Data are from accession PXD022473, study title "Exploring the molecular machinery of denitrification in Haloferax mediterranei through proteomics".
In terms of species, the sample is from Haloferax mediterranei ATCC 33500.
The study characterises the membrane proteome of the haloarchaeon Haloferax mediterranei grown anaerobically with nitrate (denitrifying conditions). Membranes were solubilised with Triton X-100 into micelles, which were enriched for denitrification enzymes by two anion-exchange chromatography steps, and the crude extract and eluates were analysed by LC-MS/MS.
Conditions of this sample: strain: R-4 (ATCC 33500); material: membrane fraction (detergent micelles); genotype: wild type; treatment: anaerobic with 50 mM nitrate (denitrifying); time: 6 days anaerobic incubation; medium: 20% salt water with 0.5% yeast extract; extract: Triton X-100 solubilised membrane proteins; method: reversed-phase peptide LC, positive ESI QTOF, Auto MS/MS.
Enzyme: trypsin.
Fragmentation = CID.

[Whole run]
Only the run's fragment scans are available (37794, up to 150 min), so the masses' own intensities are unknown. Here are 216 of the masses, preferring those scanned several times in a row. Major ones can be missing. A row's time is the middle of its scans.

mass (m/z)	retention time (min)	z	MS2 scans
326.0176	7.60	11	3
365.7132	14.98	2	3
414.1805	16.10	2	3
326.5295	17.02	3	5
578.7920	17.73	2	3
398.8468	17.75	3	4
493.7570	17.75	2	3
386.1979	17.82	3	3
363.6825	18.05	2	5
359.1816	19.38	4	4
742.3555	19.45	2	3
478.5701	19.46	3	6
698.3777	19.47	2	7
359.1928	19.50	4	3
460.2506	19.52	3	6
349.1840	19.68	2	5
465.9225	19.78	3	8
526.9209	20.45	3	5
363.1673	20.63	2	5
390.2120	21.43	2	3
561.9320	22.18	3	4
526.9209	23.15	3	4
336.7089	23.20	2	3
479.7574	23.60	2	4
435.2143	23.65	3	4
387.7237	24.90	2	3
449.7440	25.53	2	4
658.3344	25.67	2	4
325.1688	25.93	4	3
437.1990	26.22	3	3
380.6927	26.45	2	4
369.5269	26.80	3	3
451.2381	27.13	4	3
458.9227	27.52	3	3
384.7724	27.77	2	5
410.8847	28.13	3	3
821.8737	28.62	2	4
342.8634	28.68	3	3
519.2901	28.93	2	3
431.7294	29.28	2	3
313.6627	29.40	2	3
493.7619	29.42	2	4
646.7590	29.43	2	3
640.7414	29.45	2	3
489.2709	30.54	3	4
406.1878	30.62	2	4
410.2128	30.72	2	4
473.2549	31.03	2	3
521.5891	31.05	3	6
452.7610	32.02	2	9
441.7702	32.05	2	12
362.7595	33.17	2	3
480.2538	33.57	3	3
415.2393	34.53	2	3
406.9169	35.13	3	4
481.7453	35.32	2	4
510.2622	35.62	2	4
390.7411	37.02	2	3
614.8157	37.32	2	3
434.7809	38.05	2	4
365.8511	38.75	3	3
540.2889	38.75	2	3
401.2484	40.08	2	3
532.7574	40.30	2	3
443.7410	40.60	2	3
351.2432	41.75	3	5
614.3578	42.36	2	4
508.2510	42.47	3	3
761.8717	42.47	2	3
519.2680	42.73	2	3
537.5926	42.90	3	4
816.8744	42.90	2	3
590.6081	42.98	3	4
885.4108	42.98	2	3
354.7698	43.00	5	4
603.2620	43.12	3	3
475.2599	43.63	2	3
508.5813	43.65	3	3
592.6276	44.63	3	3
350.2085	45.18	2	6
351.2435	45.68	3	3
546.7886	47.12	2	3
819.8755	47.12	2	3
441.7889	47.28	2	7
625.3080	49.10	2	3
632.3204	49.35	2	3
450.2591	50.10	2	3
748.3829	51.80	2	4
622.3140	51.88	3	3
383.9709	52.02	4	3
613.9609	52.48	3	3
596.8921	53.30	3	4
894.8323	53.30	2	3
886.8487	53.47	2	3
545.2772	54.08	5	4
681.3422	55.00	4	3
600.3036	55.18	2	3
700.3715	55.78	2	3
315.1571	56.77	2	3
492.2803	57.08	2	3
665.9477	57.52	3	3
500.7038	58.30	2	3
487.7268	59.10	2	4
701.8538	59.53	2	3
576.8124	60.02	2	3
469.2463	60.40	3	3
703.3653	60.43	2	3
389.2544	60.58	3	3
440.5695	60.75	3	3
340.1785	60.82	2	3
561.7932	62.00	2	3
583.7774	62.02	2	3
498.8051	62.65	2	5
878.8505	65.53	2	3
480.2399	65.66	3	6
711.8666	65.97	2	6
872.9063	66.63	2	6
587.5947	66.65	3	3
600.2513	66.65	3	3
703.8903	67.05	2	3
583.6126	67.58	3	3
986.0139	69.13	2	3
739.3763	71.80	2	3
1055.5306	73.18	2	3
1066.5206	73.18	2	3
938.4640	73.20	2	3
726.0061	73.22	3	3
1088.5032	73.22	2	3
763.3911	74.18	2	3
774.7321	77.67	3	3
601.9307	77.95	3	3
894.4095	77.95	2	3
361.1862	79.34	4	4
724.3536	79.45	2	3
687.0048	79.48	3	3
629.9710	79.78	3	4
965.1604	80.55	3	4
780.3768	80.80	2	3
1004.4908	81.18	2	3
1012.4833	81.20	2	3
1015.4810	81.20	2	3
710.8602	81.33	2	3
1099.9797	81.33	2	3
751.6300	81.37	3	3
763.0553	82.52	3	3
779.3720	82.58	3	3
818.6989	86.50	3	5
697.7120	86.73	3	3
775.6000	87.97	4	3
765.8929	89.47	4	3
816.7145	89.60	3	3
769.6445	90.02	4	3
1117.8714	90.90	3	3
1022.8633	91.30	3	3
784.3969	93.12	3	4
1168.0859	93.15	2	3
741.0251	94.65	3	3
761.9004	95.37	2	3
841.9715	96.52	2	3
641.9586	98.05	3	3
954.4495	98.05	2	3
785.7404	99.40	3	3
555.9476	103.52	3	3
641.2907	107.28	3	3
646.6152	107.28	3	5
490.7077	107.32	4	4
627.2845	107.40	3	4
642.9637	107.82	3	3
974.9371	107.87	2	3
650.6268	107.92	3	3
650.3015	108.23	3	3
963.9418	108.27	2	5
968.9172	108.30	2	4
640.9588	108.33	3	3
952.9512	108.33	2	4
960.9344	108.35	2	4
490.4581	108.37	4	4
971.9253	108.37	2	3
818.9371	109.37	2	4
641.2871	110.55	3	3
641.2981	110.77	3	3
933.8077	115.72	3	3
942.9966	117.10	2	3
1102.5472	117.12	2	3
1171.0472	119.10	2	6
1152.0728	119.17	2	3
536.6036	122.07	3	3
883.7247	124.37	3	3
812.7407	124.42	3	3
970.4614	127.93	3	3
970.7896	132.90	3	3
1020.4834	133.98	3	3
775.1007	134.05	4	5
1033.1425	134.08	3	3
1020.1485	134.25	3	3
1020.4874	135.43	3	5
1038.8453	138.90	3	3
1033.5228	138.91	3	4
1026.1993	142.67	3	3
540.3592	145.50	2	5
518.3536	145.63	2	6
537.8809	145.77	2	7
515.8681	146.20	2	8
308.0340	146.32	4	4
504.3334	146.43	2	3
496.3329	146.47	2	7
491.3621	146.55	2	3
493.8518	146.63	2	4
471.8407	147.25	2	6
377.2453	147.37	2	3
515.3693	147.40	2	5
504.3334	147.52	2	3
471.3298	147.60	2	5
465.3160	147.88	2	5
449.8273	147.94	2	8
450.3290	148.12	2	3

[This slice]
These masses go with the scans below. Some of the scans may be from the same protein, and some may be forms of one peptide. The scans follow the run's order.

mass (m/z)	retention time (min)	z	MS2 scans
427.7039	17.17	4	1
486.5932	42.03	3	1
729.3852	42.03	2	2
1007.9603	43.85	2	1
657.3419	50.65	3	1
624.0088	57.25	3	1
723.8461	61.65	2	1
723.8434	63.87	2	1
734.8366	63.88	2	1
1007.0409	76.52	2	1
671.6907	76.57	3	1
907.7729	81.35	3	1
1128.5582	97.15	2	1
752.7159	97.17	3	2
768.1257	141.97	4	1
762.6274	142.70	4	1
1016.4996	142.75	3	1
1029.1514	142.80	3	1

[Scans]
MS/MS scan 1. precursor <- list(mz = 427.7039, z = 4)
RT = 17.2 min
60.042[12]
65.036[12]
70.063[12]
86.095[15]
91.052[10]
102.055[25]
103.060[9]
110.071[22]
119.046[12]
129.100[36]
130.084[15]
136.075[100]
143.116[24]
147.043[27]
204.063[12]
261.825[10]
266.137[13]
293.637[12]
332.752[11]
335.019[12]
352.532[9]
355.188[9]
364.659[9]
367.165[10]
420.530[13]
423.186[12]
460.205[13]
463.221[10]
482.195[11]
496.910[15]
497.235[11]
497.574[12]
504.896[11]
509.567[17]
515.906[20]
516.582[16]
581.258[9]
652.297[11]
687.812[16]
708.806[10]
Peaks accounted for:
136.08	Y immonium
102.06	E immonium
110.07	H immonium
687.81	y13²⁺
130.08	y1-NH3
86.10	L/I immonium
460.21	internal EDSK
420.53	y12³⁺
293.64	b5²⁺
Sequence: YGIDHSAATEDSKGEK, 0.60

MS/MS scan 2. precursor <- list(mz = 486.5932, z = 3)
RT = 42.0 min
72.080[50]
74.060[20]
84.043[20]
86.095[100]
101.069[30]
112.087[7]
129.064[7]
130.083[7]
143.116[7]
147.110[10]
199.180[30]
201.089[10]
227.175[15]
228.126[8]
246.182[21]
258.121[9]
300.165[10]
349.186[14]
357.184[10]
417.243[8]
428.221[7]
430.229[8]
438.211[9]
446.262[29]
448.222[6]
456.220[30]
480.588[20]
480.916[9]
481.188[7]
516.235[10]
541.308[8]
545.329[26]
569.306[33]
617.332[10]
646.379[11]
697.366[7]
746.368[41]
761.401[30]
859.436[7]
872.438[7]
Peaks accounted for:
86.10	L/I immonium
72.08	V immonium
569.31	b5
761.40	y7
456.22	b4
446.26	y4
545.33	y5
246.18	y2
480.59	precursor-H2O³⁺
74.06	y1²⁺
349.19	b6²⁺
646.38	y6
201.09	internal AE
438.21	b4-H2O
480.92	precursor-NH3³⁺
541.31	a5
697.37	b6
112.09	R-NH3 immonium
872.44	y8-NH3
448.22	b8-H2O²⁺
Sequence: RPDSLQDTVAEVK, 0.99

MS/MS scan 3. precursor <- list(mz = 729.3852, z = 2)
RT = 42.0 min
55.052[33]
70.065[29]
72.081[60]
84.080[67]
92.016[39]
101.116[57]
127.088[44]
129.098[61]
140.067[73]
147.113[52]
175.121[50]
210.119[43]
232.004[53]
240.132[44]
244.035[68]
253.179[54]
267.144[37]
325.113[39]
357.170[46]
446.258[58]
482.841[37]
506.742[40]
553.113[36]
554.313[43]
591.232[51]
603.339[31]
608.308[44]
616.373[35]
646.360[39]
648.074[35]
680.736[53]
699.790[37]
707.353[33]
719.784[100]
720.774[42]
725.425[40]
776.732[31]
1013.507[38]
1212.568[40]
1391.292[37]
Peaks accounted for:
84.08	K-NH3 immonium
72.08	V immonium
446.26	y4
147.11	y1
1212.57	b11
70.07	P immonium
Sequence: RPDSLQDTVAEVK, 0.90

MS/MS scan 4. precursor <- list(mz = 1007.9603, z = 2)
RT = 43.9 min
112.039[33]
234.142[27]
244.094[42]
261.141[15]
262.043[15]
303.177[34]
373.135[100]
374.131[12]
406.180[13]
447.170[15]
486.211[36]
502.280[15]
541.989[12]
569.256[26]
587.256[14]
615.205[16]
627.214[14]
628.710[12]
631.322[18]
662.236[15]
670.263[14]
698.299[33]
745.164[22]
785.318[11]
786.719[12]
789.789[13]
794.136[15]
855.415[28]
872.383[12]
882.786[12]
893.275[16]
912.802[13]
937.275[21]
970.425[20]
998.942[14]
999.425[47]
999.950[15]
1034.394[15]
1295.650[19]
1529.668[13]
Peaks accounted for:
373.14	b3
999.43	precursor-NH3²⁺
244.09	b2
486.21	b4
303.18	y3
698.30	b6-H2O
855.42	y8
569.26	b5-H2O
970.43	y9
631.32	y6
447.17	internal TESE
502.28	y5
998.94	precursor-H2O²⁺
587.26	b5
1529.67	y14
785.32	b7-H2O
Sequence: [Acetyl]-SNEITESEIDSHEAQAGR, 0.99

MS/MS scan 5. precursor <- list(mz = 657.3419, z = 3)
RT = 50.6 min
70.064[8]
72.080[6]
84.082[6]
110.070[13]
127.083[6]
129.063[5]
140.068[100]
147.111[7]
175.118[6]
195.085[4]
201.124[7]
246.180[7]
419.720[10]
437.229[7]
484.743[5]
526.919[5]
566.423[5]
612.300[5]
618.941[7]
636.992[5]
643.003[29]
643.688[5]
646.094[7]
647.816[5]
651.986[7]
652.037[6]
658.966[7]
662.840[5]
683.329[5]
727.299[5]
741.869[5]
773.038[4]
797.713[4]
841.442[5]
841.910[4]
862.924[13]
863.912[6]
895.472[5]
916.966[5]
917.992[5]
Peaks accounted for: none
Sequence: no peptide assigned

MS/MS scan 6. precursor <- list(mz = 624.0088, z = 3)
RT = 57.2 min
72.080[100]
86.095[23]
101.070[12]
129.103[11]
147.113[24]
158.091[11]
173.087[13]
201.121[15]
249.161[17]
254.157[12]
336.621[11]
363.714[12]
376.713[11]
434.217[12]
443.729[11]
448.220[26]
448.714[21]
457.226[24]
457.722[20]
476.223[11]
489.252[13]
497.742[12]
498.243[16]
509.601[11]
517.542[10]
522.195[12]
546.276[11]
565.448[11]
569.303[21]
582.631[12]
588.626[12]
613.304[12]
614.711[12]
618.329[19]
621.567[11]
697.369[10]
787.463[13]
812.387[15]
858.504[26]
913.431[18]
Relative to scan 2, this peptide measures about 412.25 Da heavier. The peaks in common include that scan's b5 and b6. Shifted by that mass: scan 2's y4 to 858.50 (y7 here).
Peaks accounted for:
72.08	V immonium
448.22	b8-H2O²⁺
858.50	y7
457.23	b8²⁺
147.11	y1
86.10	L/I immonium
569.30	b5
448.71	b8-NH3²⁺
618.33	precursor-NH3³⁺
913.43	b8
498.24	b9-NH3²⁺
812.39	b7
201.12	internal SL
787.46	y6
254.16	b2
101.07	Q immonium
497.74	b9-H2O²⁺
129.10	y1-H2O
697.37	b6
Sequence: RPDSLQDTVAEVK[Carbamyl]IQK, 0.80; or RPDSLQDTVAEVKIQK[Carbamyl], 0.05
The doubt is over which residue is modified.

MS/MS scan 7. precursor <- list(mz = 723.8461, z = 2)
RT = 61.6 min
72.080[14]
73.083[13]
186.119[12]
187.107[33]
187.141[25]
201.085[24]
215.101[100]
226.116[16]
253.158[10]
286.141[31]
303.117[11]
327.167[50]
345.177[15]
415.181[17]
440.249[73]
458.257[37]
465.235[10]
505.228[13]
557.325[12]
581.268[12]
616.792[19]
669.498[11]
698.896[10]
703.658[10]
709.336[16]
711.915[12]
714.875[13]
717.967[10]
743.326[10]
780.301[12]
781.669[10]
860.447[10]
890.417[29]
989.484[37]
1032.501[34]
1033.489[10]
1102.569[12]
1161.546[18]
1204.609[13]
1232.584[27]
Peaks accounted for:
215.10	b2
1032.50	y9
187.11	a2
286.14	b3
1232.58	y11
616.79	y11²⁺
1161.55	y10
415.18	b4
72.08	V immonium
581.27	y10²⁺
860.45	y7
Sequence: DVAEDGWDVDVVK, 0.90

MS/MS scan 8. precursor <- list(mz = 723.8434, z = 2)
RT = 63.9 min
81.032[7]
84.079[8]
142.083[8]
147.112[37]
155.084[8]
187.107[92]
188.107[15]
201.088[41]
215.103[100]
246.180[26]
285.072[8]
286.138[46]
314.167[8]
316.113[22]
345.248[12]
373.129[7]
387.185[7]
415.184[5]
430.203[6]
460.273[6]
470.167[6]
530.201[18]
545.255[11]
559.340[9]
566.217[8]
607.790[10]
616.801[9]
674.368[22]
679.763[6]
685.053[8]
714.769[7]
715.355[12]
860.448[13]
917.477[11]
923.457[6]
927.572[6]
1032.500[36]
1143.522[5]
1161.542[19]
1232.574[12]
Same precursor as scan 7, but 2 min later. Recurring here: that scan's b2, b3, b4, y7, y9, y10, y11 and y11²⁺.
Peaks accounted for:
215.10	b2
187.11	a2
286.14	b3
201.09	internal AE
147.11	y1
1032.50	y9
246.18	y2
316.11	internal AED
674.37	y6
1161.54	y10
530.20	b5
860.45	y7
345.25	y3
1232.57	y11
917.48	y8
607.79	y11-H2O²⁺
616.80	y11²⁺
559.34	y5
84.08	K-NH3 immonium
387.19	a4
460.27	y4
415.18	b4
1143.52	y10-H2O
Sequence: DVAEDGWDVDVVK, 0.99

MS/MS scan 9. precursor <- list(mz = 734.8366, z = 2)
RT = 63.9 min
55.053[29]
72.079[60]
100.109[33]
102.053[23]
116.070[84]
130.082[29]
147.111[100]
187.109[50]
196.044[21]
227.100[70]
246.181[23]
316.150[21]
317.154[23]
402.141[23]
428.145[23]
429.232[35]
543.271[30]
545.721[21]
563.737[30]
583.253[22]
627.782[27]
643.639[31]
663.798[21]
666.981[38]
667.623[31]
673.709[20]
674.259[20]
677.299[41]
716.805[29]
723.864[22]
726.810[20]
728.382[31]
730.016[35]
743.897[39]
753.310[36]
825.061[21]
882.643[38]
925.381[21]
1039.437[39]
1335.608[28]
Peaks accounted for: none
Sequence: not identified

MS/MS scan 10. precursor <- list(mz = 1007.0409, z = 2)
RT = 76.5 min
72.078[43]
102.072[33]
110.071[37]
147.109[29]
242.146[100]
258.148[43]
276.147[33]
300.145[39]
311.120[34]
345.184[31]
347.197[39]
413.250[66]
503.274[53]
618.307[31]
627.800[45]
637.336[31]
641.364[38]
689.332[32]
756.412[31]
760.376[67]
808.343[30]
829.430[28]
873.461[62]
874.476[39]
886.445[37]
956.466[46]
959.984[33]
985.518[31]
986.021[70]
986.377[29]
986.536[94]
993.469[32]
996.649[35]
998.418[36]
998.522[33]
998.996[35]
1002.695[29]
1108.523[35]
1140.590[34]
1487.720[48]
Peaks accounted for:
242.15	b2
986.54	y10
760.38	y8
413.25	b3
873.46	y9
503.27	y5
1487.72	y15
956.47	b8
72.08	V immonium
258.15	y2-H2O
347.20	y3
641.36	b5
886.45	y17²⁺
1140.59	b10
998.52	precursor-NH3²⁺
618.31	y6
Sequence: IQK[Carbamyl]LDEDAALLAADGVAEK, 0.90

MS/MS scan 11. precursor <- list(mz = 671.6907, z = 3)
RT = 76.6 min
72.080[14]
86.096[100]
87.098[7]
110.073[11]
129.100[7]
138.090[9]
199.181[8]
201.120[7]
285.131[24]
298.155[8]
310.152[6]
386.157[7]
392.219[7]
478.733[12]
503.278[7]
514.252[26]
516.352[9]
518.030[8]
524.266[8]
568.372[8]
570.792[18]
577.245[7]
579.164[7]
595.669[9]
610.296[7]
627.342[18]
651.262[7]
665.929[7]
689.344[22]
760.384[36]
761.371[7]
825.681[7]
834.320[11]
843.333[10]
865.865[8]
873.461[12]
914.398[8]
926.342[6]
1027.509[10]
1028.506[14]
Peaks accounted for:
86.10	L/I immonium
760.38	y8
514.25	b9²⁺
689.34	y7
627.34	b11²⁺
570.79	b10²⁺
72.08	V immonium
478.73	b8²⁺
873.46	y9
1027.51	b9
503.28	y5
129.10	y1-H2O
87.10	L/I immonium 13C
Sequence: IQK[Carbamyl]LDEDAALLAADGVAEK, 0.15; or [Carbamyl]-IQKLDEDAALLAADGVAEK, 0.15
The doubt is over which residue is modified.

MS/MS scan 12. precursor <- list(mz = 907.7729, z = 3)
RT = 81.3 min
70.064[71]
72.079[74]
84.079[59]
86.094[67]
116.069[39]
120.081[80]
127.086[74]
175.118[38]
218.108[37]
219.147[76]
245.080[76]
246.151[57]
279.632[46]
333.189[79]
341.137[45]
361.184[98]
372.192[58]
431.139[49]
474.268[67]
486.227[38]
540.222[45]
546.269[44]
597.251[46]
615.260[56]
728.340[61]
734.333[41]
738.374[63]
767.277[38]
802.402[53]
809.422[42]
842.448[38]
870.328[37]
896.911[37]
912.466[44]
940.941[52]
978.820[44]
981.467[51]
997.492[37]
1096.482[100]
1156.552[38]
Peaks accounted for:
1096.48	y10
361.18	y3
72.08	V immonium
474.27	y4
86.09	L/I immonium
738.37	y6
728.34	b7
246.15	y2
615.26	b6
940.94	y18²⁺
981.47	y9
431.14	internal DEDA
597.25	b6-H2O
912.47	b9
809.42	y7
734.33	y13²⁺
175.12	y1
896.91	y17-NH3²⁺
997.49	y19²⁺
Sequence: LDEDAALLAADGVAEK[Carbamyl]DGDAYTIDAR, 0.90

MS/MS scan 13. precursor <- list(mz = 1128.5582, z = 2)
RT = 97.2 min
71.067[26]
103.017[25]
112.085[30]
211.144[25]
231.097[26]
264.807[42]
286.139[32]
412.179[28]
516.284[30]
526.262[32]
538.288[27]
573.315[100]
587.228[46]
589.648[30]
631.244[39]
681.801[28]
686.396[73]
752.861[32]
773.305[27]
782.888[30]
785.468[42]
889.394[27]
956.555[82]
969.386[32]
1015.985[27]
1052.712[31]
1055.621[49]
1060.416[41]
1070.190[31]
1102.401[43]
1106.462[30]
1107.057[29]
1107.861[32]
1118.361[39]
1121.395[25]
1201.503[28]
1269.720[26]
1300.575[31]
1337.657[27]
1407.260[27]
Against scan 8, this peptide measures about 809.43 Da heavier. Shared peaks include that scan's b3. Shifted by that mass: that scan's y1 to 956.56 (y9 here), y2 to 1055.62 (y10 here), y4 to 1269.72 (y12 here).
Peaks accounted for:
573.32	y6
956.56	y9
686.40	y7
1055.62	y10
587.23	b6
785.47	y8
969.39	b9-H2O
286.14	b3
1300.58	b12
112.09	R-NH3 immonium
516.28	y5
1201.50	b11
773.31	b7
1269.72	y12
Sequence: DVAEDGWDVDVVK[Carbamyl]VIGGGQVR, 0.90

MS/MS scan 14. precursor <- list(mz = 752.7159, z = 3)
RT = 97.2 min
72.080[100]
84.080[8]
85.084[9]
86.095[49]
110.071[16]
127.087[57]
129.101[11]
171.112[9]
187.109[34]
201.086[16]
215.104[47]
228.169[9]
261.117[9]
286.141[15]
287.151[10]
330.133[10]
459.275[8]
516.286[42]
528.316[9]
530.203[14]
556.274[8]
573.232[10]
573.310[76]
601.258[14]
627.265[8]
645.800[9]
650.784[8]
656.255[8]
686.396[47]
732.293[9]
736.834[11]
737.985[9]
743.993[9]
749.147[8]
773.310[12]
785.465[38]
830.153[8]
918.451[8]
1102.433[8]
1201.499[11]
The same neutral mass as scan 13, in a different charge state and at about the same time. The peaks in common include that scan's b3, b7, b11, y5, y6, y7 and y8.
Peaks accounted for:
72.08	V immonium
573.31	y6
86.10	L/I immonium
215.10	b2
686.40	y7
516.29	y5
785.47	y8
187.11	a2
201.09	internal AE
286.14	b3
530.20	b5
773.31	b7
1201.50	b11
171.11	internal VA
528.32	y10²⁺
556.27	y6-NH3
1102.43	b10
459.28	y4
Sequence: DVAEDGWDVDVVK[Carbamyl]VIGGGQVR, 0.90

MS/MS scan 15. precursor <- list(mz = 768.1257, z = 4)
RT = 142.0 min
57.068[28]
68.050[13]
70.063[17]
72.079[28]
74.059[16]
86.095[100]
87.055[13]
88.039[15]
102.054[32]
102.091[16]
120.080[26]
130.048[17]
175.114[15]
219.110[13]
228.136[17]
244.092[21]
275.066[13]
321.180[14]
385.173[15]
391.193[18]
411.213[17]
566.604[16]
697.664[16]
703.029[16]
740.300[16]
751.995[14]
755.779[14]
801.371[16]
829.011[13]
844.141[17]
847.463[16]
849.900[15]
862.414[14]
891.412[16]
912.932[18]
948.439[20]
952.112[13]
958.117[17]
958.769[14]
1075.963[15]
Peaks accounted for:
86.10	L/I immonium
102.05	E immonium
72.08	V immonium
120.08	F immonium
244.09	b2
948.44	y19²⁺
391.19	y3
912.93	y18²⁺
891.41	y9
74.06	T immonium
88.04	D immonium
87.06	a1
Sequence: NELNVVADAFTAGAVELIEEAGGSADLSER + a sodium ion in place of a proton (+21.982 Da) (site open), 0.40

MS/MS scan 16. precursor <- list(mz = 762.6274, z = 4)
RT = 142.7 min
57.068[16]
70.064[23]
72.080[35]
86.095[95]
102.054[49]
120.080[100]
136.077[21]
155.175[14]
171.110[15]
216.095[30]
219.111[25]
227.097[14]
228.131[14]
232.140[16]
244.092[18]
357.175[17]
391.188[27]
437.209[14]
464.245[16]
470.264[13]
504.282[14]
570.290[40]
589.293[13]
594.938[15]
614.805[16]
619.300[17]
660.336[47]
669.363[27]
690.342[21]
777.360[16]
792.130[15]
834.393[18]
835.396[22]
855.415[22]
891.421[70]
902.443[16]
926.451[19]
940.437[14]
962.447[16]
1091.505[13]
Peaks accounted for:
120.08	F immonium
86.10	L/I immonium
891.42	y9
102.05	E immonium
570.29	b5
72.08	V immonium
216.10	a2
669.36	b6
391.19	y3
219.11	internal AF
855.42	b8
690.34	y6
926.45	b9
244.09	b2
834.39	y8
357.18	b3
619.30	y5
777.36	y7
962.45	y10
504.28	y4
437.21	y9-H2O²⁺
1091.51	y11
Sequence: NELNVVADAFTAGAVELIEEAGGSADLSER, 0.99

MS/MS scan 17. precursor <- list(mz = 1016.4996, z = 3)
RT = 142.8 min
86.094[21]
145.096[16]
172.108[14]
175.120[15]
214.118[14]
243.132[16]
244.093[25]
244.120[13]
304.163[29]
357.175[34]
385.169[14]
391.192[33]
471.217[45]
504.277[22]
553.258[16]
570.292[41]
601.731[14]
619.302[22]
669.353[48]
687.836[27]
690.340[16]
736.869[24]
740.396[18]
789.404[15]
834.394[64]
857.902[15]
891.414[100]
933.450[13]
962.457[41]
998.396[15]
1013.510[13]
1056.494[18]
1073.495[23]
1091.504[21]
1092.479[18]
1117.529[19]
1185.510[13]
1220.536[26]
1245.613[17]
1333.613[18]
The same neutral mass as scan 16, at another charge and at about the same time. Shared peaks include that scan's y3, y4, y5, y6, y8, y9, y10 and y11.
Peaks accounted for:
891.41	y9
834.39	y8
669.35	b6
471.22	b4
570.29	b5
962.46	y10
357.18	b3
391.19	y3
304.16	y2
1220.54	y12
244.09	b2
1073.50	y11-H2O
619.30	y5
504.28	y4
86.09	L/I immonium
1091.50	y11
740.40	b7
1056.49	b10-NH3
1333.61	y13
1245.61	b12
553.26	b5-NH3
690.34	y6
243.13	internal EL
175.12	y1
214.12	internal NV
Sequence: NELNVVADAFTAGAVELIEEAGGSADLSER, 0.99

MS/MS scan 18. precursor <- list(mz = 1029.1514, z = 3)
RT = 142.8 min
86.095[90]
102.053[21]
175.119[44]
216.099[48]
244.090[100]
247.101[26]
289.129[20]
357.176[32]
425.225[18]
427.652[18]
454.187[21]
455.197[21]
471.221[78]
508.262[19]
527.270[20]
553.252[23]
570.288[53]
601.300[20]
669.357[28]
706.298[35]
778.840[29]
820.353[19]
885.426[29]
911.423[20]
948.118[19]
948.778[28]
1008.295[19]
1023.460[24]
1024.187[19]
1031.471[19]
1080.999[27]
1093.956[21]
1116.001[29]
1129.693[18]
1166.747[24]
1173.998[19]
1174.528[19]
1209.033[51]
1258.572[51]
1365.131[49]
Peaks accounted for:
244.09	b2
86.10	L/I immonium
471.22	b4
570.29	b5
1258.57	y25²⁺
1209.03	y24²⁺
1365.13	y27²⁺
216.10	a2
175.12	y1
357.18	b3
1116.00	y22²⁺
669.36	b6
1023.46	precursor-NH3³⁺
454.19	b4-NH3
102.05	E immonium
601.30	y5-H2O
948.12	y28³⁺
Sequence: NELNVVADAFTAGAVELIEEAGGSADLSER + a calcium ion in place of two protons (+37.947 Da) (site open), 0.40

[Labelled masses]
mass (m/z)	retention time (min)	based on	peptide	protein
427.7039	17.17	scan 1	YGIDHSAATEDSKGEK (uncertain)	DUF4212 domain-containing protein (I3R9Q6), if the peptide is right
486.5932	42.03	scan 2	RPDSLQDTVAEVK	rplO
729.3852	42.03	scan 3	RPDSLQDTVAEVK	rplO
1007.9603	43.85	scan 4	[Acetyl]-SNEITESEIDSHEAQAGR	DUF4212 domain-containing protein (I3R9Q6)
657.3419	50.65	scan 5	unassigned	-
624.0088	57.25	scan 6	RPDSLQDTVAEVK[Carbamyl]IQK (site uncertain)	rplO
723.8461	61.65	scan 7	DVAEDGWDVDVVK	rplO
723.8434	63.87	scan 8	DVAEDGWDVDVVK	rplO
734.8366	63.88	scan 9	unassigned	-
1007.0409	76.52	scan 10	IQK[Carbamyl]LDEDAALLAADGVAEK	rplO
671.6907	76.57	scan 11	IQK[Carbamyl]LDEDAALLAADGVAEK (only a guess)	rplO, if the peptide is right
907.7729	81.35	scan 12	LDEDAALLAADGVAEK[Carbamyl]DGDAYTIDAR	rplO
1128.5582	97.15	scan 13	DVAEDGWDVDVVK[Carbamyl]VIGGGQVR	rplO
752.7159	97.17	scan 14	DVAEDGWDVDVVK[Carbamyl]VIGGGQVR	rplO
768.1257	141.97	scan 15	NELNVVADAFTAGAVELIEEAGGSADLSER with a sodium ion in place of a proton (+21.982 Da) (unlocalised) (only a guess)	rplO, if the peptide is right
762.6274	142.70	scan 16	NELNVVADAFTAGAVELIEEAGGSADLSER	rplO
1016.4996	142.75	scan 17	NELNVVADAFTAGAVELIEEAGGSADLSER	rplO
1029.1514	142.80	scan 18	NELNVVADAFTAGAVELIEEAGGSADLSER, carrying a calcium ion in place of two protons (+37.947 Da) at an undetermined site (only a guess)	rplO, if the peptide is right

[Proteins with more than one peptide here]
- Scans 2, 3, 6, 7, 8, 10, 12, 13, 14, 16 and 17: 7 peptides of Large ribosomal subunit protein uL15 (rplO, I3R7N7). These scans cover residues 54-146 of its 168 residues. Scans 11, 15 and 18 may belong here too.